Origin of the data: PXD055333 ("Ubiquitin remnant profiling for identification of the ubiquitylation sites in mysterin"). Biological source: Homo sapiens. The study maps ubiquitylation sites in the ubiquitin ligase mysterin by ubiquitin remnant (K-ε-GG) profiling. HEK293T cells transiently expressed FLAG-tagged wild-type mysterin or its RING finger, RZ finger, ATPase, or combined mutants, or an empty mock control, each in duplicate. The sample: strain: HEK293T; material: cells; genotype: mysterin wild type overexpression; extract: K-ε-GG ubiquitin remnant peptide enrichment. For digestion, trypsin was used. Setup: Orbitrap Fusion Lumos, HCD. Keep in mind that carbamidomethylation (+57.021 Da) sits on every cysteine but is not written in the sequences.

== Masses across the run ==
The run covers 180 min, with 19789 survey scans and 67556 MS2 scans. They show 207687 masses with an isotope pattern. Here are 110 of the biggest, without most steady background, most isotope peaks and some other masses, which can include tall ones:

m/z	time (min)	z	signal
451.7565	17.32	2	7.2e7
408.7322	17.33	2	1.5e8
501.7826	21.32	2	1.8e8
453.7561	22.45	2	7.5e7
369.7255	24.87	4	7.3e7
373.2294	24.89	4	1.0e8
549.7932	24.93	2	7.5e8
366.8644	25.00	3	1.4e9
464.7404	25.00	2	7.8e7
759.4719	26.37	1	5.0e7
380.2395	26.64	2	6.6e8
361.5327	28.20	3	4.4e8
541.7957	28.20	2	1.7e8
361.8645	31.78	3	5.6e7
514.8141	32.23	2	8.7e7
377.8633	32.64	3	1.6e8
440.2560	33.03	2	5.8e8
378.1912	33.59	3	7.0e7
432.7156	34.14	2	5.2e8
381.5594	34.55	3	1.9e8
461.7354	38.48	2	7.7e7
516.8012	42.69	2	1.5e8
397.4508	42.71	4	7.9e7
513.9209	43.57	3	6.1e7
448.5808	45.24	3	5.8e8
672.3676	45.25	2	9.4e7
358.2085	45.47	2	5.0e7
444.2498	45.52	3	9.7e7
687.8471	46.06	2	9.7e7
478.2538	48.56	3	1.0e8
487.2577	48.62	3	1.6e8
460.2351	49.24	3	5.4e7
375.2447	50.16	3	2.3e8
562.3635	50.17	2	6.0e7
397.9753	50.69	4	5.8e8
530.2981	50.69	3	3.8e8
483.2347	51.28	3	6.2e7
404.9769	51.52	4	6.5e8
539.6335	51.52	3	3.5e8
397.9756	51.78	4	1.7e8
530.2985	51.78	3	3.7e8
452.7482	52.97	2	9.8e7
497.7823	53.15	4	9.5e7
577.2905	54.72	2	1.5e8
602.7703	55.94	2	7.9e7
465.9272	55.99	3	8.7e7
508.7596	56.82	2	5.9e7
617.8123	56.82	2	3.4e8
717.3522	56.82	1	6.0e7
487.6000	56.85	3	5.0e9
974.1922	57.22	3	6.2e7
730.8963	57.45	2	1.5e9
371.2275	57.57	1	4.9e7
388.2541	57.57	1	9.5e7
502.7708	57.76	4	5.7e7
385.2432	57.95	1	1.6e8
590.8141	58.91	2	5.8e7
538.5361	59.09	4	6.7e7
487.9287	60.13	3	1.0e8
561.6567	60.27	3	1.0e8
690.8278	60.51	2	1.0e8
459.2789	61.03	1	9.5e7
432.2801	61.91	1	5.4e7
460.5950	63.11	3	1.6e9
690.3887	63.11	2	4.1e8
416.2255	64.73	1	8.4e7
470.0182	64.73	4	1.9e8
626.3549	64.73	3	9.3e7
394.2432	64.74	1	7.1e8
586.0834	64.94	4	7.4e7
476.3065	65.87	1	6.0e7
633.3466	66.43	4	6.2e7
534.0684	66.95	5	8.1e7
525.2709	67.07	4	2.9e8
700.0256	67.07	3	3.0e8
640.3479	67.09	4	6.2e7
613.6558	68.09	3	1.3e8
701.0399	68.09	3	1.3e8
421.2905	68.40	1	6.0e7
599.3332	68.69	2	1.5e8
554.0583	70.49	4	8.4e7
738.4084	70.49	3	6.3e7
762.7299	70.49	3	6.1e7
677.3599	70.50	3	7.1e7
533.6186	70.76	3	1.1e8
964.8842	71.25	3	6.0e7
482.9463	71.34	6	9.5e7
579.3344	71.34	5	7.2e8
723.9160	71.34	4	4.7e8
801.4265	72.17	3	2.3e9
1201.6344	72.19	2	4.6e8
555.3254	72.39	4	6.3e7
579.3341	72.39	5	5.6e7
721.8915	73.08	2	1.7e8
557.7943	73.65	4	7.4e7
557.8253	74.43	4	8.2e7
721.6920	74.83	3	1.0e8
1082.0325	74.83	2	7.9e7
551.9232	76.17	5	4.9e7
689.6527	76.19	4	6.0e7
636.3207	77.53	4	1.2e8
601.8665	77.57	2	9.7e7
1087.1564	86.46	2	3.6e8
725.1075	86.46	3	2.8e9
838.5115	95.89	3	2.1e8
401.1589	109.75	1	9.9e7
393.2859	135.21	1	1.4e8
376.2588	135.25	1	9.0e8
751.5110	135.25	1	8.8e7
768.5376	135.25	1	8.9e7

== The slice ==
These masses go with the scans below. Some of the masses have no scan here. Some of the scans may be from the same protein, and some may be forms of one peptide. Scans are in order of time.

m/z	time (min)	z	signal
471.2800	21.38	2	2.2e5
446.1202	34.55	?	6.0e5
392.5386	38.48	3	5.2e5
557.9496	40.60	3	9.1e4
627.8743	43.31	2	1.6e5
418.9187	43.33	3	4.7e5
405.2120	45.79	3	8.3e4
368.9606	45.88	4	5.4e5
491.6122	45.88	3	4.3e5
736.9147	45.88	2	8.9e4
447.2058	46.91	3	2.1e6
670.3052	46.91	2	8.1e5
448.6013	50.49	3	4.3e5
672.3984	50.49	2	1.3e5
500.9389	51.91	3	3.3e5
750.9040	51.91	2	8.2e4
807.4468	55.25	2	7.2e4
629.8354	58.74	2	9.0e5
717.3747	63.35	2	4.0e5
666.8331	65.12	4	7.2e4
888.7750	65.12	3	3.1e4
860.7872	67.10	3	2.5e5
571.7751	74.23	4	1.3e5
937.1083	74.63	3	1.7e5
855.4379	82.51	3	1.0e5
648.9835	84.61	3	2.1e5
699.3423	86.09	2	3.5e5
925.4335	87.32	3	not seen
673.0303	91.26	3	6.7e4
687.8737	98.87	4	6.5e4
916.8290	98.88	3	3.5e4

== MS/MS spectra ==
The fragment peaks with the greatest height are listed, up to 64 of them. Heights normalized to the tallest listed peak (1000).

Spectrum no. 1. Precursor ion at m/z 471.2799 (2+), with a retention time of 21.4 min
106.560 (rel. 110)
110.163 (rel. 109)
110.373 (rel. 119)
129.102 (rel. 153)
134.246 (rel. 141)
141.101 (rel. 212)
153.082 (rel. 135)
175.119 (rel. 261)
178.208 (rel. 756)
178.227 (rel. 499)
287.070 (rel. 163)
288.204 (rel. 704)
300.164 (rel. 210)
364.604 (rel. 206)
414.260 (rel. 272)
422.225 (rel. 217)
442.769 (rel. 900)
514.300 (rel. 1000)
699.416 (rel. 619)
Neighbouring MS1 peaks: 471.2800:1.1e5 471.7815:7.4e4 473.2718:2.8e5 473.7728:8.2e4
Fragment assignments: 175.12 is y1, 288.20 is y2, 514.30 is y4, 699.42 is y6, 300.16 is b2
Putative IDs:
* K[+114.0429]GKPELR, probability 90%

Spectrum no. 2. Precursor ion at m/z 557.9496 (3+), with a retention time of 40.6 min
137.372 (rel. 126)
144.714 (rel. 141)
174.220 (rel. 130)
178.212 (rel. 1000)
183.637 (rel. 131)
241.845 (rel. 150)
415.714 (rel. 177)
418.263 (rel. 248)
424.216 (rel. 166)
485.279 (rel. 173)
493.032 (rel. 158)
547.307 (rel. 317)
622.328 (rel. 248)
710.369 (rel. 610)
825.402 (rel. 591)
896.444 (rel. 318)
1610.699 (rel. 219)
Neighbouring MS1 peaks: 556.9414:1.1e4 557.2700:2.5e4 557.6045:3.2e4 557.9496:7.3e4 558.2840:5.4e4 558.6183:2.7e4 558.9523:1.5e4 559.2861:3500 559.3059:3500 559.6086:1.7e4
Fragment assignments: 418.26 is y4, 547.31 is y5, 710.37 is y6, 825.40 is y7, 896.44 is y8, 415.71 is b6-NH3++
Putative IDs:
* K[+114.0429]QKYNADYELSAK, probability 55%
* KQK[+114.0429]YNADYELSAK, probability 30%
The peaks do not settle the modification site.

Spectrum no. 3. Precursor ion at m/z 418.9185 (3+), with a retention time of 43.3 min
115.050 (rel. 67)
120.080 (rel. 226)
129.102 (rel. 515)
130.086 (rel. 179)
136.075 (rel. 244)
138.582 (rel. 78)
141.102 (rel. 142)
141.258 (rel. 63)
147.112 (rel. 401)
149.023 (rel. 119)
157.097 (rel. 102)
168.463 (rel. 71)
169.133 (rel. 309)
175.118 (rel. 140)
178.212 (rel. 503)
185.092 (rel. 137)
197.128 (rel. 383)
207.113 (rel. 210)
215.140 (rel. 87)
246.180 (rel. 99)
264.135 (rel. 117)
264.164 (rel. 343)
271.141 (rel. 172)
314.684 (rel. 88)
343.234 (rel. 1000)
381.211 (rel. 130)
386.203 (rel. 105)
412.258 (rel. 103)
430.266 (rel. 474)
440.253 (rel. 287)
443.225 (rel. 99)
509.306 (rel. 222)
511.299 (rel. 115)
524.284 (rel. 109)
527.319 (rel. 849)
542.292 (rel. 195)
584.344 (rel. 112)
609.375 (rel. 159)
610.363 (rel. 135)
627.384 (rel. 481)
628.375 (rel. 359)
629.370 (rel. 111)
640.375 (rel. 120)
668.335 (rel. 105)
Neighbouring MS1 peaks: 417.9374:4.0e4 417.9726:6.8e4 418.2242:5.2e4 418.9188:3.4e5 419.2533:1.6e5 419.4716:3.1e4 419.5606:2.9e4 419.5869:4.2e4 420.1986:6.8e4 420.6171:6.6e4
Fragment assignments: 147.11 is y1, 246.18 is y2, 343.23 is y3, 430.27 is y4, 527.32 is y5, 264.16 is y5++, 628.38 is y6, 314.68 is y6++, 627.38 is b5, 129.10 is y1-H2O, 130.09 is y1-NH3, 412.26 is y4-H2O, 509.31 is y5-H2O, 609.38 is b5-H2O, 610.36 is b5-NH3, 157.10 is internal-PS-CO, 169.13 is internal-PV-CO, 185.09 is internal-PS, 197.13 is internal-PV, 381.21 is internal-PSPV
Putative IDs:
* LK[+114.0429]ATVTPSPVK, probability 99%

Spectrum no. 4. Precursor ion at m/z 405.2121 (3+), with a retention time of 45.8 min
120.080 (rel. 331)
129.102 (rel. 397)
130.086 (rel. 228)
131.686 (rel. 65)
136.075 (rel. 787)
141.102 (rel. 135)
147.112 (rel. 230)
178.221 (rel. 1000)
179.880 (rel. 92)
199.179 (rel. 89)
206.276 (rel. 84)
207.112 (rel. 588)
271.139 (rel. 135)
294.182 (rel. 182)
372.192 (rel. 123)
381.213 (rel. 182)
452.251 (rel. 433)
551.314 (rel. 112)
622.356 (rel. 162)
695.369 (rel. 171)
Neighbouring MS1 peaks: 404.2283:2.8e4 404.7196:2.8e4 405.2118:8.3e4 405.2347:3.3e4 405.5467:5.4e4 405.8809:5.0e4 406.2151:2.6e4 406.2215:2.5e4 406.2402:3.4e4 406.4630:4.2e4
Fragment assignments: 147.11 is y1, 294.18 is y2, 381.21 is y3, 452.25 is y4, 551.31 is y5, 622.36 is y6, 129.10 is y1-H2O, 130.09 is y1-NH3, 207.11 is a2, 120.08 is imm F, 136.08 is imm Y
Putative IDs:
* AYDK[+114.0429]AVASFK, probability 99%

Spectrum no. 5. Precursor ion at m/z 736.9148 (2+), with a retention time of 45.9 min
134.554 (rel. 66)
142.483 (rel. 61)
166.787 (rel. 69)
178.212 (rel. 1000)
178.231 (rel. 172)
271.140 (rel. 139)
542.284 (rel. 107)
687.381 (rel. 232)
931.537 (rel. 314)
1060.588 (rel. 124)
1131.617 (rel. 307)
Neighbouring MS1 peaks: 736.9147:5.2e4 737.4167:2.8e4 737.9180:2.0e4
Fragment assignments: 931.54 is y8, 1060.59 is y9, 1131.62 is y10, 687.38 is y11++
Putative IDs:
* VK[+114.0429]AEPAKIEAFR, probability 90%

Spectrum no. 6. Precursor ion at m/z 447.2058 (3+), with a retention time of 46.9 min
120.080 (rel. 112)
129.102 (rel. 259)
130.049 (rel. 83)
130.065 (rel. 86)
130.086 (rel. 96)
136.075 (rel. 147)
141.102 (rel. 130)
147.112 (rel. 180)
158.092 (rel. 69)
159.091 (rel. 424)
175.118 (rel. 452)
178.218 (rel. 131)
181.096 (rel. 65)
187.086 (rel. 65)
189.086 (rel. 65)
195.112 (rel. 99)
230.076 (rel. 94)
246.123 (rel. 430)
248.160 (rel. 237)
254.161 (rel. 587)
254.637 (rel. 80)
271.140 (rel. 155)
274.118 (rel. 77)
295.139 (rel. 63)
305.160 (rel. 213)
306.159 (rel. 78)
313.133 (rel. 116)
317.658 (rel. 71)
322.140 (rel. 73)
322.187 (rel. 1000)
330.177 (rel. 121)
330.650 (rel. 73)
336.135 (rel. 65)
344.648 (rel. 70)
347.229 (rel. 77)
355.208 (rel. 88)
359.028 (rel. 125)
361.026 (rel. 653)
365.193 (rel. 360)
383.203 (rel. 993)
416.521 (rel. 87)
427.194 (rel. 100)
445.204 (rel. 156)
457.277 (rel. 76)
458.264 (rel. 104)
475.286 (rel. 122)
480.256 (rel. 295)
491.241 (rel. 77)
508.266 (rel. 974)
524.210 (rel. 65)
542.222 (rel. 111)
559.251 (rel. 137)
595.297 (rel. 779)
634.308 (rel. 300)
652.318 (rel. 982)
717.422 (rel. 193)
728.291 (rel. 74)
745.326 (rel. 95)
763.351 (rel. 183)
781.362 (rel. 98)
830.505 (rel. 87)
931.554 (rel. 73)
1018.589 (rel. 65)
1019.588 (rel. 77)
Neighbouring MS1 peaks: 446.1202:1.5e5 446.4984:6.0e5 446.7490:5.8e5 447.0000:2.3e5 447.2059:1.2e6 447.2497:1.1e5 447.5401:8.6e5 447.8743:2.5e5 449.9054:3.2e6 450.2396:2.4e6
Fragment assignments: 175.12 is y1, 322.19 is y2, 508.27 is y3, 254.64 is y3++, 595.30 is y4, 652.32 is y5, 781.36 is y6, 330.18 is b2, 445.20 is b3, 559.25 is b4, 344.65 is b5++, 158.09 is y1-NH3, 305.16 is y2-NH3, 491.24 is y3-NH3, 246.12 is y3-NH3++, 634.31 is y5-H2O, 317.66 is y5-H2O++, 763.35 is y6-H2O, 427.19 is b3-H2O, 542.22 is b4-NH3, 336.14 is b5-NH3++, 728.29 is b6-NH3, 230.08 is internal-DN, 274.12 is internal-SW, 120.08 is imm F, 159.09 is imm W
Putative IDs:
* SK[+114.0429]DNEGSWFR, probability 99%

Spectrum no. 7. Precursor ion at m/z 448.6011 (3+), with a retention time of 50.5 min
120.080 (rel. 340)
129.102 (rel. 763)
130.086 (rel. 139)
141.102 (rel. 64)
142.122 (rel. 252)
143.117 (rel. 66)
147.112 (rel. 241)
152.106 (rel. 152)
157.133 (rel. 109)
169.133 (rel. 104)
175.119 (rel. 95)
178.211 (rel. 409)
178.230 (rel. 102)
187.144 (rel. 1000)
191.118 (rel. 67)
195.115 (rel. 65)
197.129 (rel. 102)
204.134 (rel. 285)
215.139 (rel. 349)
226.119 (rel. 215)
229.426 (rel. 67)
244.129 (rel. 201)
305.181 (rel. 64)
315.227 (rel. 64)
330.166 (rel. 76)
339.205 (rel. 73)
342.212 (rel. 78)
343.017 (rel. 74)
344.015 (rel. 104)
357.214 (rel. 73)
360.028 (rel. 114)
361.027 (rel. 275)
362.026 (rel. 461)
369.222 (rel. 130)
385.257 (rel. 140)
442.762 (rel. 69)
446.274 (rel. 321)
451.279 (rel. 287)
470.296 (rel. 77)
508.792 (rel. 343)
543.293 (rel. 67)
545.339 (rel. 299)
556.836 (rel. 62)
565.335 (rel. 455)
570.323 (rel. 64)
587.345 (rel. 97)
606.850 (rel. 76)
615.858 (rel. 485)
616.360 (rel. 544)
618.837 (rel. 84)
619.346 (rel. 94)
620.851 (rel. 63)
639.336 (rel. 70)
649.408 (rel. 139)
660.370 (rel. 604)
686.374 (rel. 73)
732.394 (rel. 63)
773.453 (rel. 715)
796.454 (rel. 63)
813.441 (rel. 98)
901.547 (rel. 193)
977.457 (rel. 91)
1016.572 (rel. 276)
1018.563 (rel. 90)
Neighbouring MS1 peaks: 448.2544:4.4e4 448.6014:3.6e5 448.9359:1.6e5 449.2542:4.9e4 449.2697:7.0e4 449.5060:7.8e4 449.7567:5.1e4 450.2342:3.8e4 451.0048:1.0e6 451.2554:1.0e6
Fragment assignments: 147.11 is y1, 204.13 is y2, 446.27 is y3, 545.34 is y4, 660.37 is y5, 773.45 is y6, 901.55 is y7, 451.28 is y7++, 1016.57 is y8, 508.79 is y8++, 565.34 is y9++, 615.86 is y10++, 215.14 is b2, 129.10 is y1-H2O, 130.09 is y1-NH3, 442.76 is y7-NH3++, 606.85 is y10-H2O++, 197.13 is b2-H2O, 187.14 is a2, 244.13 is internal-DK, 330.17 is internal-TLD, 342.21 is internal-VK[+114.0429], 357.21 is internal-LDK, 470.30 is internal-LDKL, 570.32 is internal-LDVK[+114.0429], 616.36 is y10++ isotope
Putative IDs:
* LTLDKLDVK[+114.0429]GK, probability 99%

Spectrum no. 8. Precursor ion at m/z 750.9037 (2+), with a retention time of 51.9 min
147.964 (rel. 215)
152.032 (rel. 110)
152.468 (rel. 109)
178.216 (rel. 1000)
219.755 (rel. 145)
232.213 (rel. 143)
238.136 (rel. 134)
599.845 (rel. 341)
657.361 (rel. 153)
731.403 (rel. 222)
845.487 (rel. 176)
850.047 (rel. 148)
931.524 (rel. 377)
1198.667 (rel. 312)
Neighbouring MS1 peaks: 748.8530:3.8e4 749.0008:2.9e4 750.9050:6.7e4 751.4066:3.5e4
Fragment assignments: 731.40 is y6, 931.52 is y8, 1198.67 is y11, 599.85 is y11++, 657.36 is y5-NH3
Putative IDs:
* STNPGISIGDVAK[+114.0429]K, probability 50%
* STNPGISIGDVAKK[+114.0429], probability 5%
The peaks do not settle the modification site.

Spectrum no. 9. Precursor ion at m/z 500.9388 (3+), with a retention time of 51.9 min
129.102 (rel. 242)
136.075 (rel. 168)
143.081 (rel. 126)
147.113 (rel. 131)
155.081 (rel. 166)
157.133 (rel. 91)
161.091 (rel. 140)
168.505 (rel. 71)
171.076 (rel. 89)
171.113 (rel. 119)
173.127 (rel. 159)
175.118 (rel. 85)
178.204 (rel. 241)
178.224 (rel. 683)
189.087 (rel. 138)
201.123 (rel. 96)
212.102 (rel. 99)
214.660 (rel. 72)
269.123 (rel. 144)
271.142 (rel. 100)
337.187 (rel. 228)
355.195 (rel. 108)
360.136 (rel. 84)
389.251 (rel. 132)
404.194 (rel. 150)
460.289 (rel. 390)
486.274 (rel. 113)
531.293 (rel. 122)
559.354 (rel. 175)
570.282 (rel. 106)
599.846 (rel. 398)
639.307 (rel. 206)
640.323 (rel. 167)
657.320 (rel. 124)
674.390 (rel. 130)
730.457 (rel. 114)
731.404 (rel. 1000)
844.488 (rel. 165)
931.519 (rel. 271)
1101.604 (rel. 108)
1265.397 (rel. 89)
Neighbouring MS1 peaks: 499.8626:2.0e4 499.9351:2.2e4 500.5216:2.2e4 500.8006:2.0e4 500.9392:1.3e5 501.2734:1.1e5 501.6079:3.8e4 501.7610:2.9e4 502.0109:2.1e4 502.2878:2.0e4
Fragment assignments: 147.11 is y1, 389.25 is y2, 460.29 is y3, 559.35 is y4, 674.39 is y5, 731.40 is y6, 844.49 is y7, 931.52 is y8, 599.85 is y11++, 189.09 is b2, 570.28 is b6, 657.32 is b7, 129.10 is y1-H2O, 171.08 is b2-H2O, 639.31 is b7-H2O, 161.09 is a2, 155.08 is internal-PG, 171.11 is internal-GI, 173.13 is internal-IS-CO, 201.12 is internal-IS, 212.10 is internal-NP, 269.12 is internal-NPG, 355.20 is internal-PGIS
Putative IDs:
* STNPGISIGDVAK[+114.0429]K, probability 99%

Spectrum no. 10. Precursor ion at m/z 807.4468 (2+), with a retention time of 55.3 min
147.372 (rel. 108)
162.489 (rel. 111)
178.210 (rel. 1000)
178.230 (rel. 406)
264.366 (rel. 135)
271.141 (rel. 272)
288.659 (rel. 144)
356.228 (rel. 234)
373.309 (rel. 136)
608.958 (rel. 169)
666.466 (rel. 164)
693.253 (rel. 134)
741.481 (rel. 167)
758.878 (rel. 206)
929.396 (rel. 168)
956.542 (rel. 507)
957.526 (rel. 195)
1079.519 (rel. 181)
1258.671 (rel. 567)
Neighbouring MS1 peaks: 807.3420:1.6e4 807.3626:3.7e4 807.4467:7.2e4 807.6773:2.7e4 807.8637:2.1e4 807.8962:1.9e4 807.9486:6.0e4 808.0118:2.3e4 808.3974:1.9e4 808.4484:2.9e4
Fragment assignments: 956.54 is y10, 1258.67 is y13, 356.23 is b2
Putative IDs:
* IK[+114.0429]STNPGISIGDVAK, probability 60%

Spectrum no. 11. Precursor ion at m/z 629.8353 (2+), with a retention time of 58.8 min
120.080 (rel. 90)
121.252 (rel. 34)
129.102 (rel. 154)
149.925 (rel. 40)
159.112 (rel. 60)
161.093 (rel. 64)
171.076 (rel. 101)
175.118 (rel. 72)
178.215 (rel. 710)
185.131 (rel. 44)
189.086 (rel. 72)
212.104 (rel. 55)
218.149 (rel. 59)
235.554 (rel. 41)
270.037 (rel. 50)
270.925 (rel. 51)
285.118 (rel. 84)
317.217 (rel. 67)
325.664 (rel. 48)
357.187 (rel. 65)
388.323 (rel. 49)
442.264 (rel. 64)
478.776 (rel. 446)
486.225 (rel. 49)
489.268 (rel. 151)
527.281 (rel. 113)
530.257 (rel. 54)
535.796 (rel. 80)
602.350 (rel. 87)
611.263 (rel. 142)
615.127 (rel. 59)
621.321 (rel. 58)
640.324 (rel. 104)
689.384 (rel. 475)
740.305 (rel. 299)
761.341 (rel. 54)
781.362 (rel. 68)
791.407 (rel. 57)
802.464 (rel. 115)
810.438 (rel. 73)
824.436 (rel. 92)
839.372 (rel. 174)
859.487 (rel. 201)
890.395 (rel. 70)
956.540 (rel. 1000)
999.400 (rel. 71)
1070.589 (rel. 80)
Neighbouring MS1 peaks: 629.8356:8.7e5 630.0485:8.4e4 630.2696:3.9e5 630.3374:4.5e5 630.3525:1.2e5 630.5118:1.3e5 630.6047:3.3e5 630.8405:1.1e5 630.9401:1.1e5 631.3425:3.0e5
Compared with scan 9, the neutral mass is about 242.14 Da lighter. The peaks in common include scan 9's b2. Shifted by that mass: that scan's y3 to 218.15 (y2 here), y4 to 317.22 (y3 here), y6 to 489.27 (y5 here), y7 to 602.35 (y6 here), y8 to 689.38 (y7 here).
Fragment assignments: 218.15 is y2, 317.22 is y3, 489.27 is y5, 602.35 is y6, 689.38 is y7, 802.46 is y8, 859.49 is y9, 956.54 is y10, 478.78 is y10++, 1070.59 is y11, 535.80 is y11++, 189.09 is b2, 129.10 is y1-H2O, 527.28 is y11-NH3++, 171.08 is b2-H2O, 285.12 is b3-H2O, 161.09 is a2, 621.32 is prec-NH3++, 212.10 is internal-NP
Putative IDs:
* STNPGISIGDVAK, probability 99%

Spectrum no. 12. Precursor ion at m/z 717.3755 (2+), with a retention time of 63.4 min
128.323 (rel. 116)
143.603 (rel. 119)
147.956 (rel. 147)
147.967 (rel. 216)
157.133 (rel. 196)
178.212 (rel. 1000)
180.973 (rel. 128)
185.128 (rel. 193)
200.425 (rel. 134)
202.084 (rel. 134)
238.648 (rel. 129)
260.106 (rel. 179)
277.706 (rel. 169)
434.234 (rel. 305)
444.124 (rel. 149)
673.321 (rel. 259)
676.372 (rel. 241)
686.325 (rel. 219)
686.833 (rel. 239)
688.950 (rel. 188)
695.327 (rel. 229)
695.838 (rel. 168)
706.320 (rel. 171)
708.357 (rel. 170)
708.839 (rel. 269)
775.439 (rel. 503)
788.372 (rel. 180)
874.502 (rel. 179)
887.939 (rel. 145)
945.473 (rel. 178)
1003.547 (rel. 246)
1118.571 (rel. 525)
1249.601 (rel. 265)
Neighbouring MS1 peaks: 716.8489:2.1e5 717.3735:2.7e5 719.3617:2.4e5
Fragment assignments: 434.23 is y4, 676.37 is y5, 775.44 is y6, 874.50 is y7, 1003.55 is y8, 1118.57 is y9, 1249.60 is y10, 185.13 is b2, 157.13 is a2, 708.36 is prec-H2O++
Putative IDs:
* ALMDEVVK[+114.0429]ATSR, probability 99%

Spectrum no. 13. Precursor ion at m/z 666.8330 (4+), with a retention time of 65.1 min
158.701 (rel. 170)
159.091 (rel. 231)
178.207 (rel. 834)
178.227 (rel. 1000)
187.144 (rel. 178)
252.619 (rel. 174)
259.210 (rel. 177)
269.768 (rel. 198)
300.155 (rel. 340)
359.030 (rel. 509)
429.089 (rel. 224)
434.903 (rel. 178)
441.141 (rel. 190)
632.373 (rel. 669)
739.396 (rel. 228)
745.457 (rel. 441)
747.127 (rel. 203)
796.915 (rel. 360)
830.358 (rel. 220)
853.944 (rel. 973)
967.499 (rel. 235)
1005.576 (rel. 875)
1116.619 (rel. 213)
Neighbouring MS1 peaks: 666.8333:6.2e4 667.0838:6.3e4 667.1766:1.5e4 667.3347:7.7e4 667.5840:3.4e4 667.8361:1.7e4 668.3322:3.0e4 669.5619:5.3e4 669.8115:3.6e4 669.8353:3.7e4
Fragment assignments: 632.37 is y5, 745.46 is y6, 1005.58 is y8, 739.40 is y12++, 796.92 is y13++, 853.94 is y14++, 967.50 is y16++, 300.16 is b3, 1116.62 is y9-NH3, 159.09 is imm W
Putative IDs:
* LGEMWNNLNDSEKQPYITK[+114.0429]AAK, probability 85%

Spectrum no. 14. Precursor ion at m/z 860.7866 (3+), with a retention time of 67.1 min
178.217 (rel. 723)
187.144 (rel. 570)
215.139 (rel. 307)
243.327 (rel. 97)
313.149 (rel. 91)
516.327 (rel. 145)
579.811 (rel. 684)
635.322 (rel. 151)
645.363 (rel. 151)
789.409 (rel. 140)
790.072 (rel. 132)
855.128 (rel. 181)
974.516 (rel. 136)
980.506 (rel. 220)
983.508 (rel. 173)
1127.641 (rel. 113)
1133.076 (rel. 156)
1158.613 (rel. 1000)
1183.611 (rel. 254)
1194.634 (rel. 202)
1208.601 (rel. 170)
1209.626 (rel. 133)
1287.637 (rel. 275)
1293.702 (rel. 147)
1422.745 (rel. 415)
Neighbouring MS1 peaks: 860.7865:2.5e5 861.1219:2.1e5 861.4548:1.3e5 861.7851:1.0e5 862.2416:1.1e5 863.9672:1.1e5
Fragment assignments: -
Putative IDs: none found

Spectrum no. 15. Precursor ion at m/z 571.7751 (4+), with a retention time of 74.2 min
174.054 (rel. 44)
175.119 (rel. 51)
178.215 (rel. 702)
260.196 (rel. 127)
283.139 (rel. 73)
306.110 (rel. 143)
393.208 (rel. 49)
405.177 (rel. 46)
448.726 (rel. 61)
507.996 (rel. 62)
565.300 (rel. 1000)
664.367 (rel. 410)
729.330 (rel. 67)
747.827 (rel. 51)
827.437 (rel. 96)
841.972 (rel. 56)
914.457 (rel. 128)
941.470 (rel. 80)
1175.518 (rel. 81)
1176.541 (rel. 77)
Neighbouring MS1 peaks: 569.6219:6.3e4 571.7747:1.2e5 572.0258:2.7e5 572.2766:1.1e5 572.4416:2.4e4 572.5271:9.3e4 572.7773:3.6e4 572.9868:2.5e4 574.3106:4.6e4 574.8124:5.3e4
Fragment assignments: -
Putative IDs: unassigned

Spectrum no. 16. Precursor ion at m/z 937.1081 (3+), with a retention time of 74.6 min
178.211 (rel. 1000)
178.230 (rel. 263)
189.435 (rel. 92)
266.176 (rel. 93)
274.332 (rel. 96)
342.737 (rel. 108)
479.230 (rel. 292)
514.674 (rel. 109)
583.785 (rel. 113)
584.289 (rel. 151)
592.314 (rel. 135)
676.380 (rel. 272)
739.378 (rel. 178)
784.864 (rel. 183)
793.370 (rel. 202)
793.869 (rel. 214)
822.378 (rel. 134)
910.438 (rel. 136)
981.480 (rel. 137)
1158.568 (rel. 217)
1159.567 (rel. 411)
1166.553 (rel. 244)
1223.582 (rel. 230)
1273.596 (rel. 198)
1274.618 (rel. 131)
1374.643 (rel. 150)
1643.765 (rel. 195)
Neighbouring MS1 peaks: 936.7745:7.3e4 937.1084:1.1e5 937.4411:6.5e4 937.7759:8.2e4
Fragment assignments: -
Putative IDs: no confident match

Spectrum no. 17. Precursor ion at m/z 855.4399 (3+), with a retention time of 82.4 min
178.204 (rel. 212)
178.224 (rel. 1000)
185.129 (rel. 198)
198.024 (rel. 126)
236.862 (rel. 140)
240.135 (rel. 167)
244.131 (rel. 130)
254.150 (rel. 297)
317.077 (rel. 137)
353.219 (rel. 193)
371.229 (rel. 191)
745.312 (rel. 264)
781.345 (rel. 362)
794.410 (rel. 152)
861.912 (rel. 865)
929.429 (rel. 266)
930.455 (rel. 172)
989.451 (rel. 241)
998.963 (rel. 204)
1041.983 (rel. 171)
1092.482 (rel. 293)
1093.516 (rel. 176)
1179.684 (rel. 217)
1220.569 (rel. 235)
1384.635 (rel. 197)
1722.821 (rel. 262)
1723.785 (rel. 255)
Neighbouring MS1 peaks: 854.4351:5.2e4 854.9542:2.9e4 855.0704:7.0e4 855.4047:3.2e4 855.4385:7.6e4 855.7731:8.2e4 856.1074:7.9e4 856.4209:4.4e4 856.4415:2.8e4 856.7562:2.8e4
Fragment assignments: 745.31 is y5, 929.43 is y7, 1092.48 is y8, 1220.57 is y9, 1722.82 is y12, 861.91 is y12++, 185.13 is b2, 371.23 is b4, 254.15 is b3-H2O, 353.22 is b4-H2O
Putative IDs:
* IASVLGISTPK[+114.0429]YQYAIDEYYR, probability 90%

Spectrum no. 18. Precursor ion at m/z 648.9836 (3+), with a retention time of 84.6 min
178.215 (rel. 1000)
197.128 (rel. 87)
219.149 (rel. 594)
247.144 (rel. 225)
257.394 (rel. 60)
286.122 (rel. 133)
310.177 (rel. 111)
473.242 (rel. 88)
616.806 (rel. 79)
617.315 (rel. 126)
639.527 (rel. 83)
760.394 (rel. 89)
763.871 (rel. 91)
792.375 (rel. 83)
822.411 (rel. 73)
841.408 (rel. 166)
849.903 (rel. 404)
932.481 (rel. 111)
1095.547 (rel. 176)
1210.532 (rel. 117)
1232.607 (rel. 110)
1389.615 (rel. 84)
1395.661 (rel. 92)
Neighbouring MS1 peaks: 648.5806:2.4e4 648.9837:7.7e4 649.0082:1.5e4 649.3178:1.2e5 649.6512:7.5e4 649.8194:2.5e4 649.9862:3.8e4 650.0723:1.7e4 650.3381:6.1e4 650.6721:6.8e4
Fragment assignments: 310.18 is y2, 473.24 is y3, 932.48 is y7, 1095.55 is y8, 1232.61 is y9, 616.81 is y9++, 1395.66 is y10, 763.87 is y11++, 849.90 is y13++, 247.14 is b2, 219.15 is a2
Putative IDs:
* FVATMYHYLQFAYYK, probability 99%

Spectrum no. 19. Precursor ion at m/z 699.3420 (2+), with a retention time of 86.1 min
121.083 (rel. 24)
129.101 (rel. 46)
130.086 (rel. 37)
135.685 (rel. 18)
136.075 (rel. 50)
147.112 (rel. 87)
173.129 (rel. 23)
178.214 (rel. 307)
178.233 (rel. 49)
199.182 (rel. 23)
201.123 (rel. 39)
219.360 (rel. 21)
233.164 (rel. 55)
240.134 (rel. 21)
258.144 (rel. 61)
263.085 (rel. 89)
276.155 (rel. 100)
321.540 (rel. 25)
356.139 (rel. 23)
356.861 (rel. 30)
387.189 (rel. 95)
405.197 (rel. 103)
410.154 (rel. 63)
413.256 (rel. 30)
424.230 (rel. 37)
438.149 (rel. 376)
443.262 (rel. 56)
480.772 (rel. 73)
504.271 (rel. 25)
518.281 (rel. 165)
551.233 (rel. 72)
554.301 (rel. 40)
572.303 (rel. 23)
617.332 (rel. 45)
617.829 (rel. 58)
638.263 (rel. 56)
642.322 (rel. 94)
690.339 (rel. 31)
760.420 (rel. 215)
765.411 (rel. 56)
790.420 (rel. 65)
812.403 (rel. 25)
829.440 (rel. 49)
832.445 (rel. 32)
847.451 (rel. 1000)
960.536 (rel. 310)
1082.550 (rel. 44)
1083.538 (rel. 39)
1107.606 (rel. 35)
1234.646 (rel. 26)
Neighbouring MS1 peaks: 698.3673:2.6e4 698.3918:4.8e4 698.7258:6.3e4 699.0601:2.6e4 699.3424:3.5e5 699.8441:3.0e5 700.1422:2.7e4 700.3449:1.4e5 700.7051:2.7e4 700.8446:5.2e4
Fragment assignments: 147.11 is y1, 276.16 is y2, 201.12 is b2, 443.26 is b3, 847.45 is b6, 129.10 is y1-H2O, 130.09 is y1-NH3, 258.14 is y2-H2O, 829.44 is b6-H2O, 173.13 is a2, 690.34 is prec-H2O++
Putative IDs:
* LSK[+114.0429]KM[+15.9949]EQM[+15.9949]EK, probability 90%
* LSKK[+114.0429]M[+15.9949]EQM[+15.9949]EK, probability 10%
The peaks do not settle the modification site.

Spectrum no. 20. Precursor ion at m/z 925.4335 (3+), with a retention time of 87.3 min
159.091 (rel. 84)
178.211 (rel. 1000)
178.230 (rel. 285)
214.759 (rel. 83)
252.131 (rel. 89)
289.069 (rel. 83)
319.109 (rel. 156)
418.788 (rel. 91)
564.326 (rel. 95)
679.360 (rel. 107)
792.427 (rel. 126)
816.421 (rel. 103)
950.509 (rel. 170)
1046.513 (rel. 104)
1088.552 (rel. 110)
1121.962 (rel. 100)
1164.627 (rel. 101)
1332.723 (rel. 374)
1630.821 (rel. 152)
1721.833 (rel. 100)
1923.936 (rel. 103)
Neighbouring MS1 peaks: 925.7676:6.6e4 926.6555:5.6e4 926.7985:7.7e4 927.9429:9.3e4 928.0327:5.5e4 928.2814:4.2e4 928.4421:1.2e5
Fragment assignments: 564.33 is y3, 679.36 is y4, 792.43 is y5, 950.51 is y7, 1164.63 is y9, 1332.72 is y11, 319.11 is b3, 1923.94 is y16-NH3, 159.09 is imm W
Putative IDs:
* CSAIWSEDGCIYPATIASIDFK[+114.0429]R, probability 90%

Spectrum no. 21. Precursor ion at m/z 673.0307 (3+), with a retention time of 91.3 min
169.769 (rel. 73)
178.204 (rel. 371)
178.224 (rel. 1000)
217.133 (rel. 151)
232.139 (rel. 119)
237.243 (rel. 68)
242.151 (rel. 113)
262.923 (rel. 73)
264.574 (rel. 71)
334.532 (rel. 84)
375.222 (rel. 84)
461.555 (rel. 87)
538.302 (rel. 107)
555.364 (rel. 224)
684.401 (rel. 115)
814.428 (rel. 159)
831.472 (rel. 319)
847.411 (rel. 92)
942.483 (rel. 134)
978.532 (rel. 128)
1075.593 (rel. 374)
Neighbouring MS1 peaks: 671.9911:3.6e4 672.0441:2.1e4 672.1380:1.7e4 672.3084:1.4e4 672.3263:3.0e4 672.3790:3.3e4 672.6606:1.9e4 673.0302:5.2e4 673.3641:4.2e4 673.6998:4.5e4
Fragment assignments: 555.36 is y5, 684.40 is y6, 831.47 is y7, 978.53 is y8, 1075.59 is y9, 538.30 is y9++, 814.43 is b6, 942.48 is b7
Putative IDs:
* LK[+114.0429]DETLQPFFEGLLPR, probability 90%

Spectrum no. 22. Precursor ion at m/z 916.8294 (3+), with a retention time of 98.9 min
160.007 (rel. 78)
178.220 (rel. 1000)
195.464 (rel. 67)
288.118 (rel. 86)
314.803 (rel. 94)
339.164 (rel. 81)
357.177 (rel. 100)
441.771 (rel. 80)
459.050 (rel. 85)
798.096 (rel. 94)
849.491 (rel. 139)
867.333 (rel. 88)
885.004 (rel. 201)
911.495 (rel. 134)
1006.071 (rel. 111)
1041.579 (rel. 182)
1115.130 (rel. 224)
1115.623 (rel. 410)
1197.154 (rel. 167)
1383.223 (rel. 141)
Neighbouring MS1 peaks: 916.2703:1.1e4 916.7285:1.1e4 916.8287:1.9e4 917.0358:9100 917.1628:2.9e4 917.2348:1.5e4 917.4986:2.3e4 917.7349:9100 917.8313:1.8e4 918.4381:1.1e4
Fragment assignments: 849.49 is y16++, 885.00 is y17++, 1006.07 is y18++, 1041.58 is y19++, 1115.13 is y20++, 357.18 is b3, 339.16 is b3-H2O, 1115.62 is y20++ isotope
Putative IDs:
* ELNYFAK[+114.0429]ALESPERPFLAILGGAK, probability 90%

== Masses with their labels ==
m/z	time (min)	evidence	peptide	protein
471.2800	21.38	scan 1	K[+114.0429]GKPELR	RPL23
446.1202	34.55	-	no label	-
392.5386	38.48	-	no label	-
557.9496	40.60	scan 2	K[+114.0429]QKYNADYELSAK (site uncertain)	MTX3
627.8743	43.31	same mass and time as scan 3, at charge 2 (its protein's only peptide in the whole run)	LK[+114.0429]ATVTPSPVK	NUCKS1 (rests on one peptide)
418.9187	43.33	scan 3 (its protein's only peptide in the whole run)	LK[+114.0429]ATVTPSPVK	NUCKS1 (rests on one peptide)
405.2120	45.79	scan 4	AYDK[+114.0429]AVASFK	SMN1
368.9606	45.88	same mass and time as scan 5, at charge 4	VK[+114.0429]AEPAKIEAFR	PGK1
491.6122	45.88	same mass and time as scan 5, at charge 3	VK[+114.0429]AEPAKIEAFR	PGK1
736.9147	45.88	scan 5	VK[+114.0429]AEPAKIEAFR	PGK1
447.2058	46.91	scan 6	SK[+114.0429]DNEGSWFR	NIPSNAP1
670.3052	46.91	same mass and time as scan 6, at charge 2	SK[+114.0429]DNEGSWFR	NIPSNAP1
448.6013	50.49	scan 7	LTLDKLDVK[+114.0429]GK	PGK1
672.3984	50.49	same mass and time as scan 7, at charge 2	LTLDKLDVK[+114.0429]GK	PGK1
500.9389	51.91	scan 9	STNPGISIGDVAK[+114.0429]K	HMGB3
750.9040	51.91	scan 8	STNPGISIGDVAK[+114.0429]K (uncertain)	HMGB3, if the peptide is right
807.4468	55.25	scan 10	IK[+114.0429]STNPGISIGDVAK (uncertain)	HMGB3, if the peptide is right
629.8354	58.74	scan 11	STNPGISIGDVAK	HMGB3
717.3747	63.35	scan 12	ALMDEVVK[+114.0429]ATSR	PGK1
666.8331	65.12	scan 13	LGEMWNNLNDSEKQPYITK[+114.0429]AAK	HMGB3
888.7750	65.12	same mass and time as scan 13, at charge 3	LGEMWNNLNDSEKQPYITK[+114.0429]AAK	HMGB3
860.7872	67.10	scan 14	no label	-
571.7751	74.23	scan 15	no label	-
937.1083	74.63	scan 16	no label	-
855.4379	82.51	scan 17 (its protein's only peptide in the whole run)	IASVLGISTPK[+114.0429]YQYAIDEYYR	FAM177A1 (rests on one peptide)
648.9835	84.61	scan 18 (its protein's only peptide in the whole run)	FVATMYHYLQFAYYK	P3H4 (or a close relative) (rests on one peptide)
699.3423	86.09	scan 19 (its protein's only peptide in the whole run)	LSK[+114.0429]KM[+15.9949]EQM[+15.9949]EK (site uncertain)	FAM81B (rests on one peptide)
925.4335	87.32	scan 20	CSAIWSEDGCIYPATIASIDFK[+114.0429]R	SMN1
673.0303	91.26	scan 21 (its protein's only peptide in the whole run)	LK[+114.0429]DETLQPFFEGLLPR	CWC22 (rests on one peptide)
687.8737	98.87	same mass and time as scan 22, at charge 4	ELNYFAK[+114.0429]ALESPERPFLAILGGAK	PGK1
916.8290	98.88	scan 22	ELNYFAK[+114.0429]ALESPERPFLAILGGAK	PGK1

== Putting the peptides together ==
- Scans 4 and 20: 2 peptides of Survival motor neuron protein (SMN1, Q16637). These scans cover residues 42-51 and 98-120 of its 294 residues.
- Scans 5, 7, 12 and 22: 4 peptides of Phosphoglycerate kinase 1 (PGK1, P00558). These scans cover residues 7-17, 140-151, 193-216 and 354-365 of its 417 residues.
- Scans 9, 11 and 13: 3 peptides of High mobility group protein B3 (HMGB3, O15347). These scans cover residues 113-148 of its 200 residues. Scans 8 and 10 may belong here too.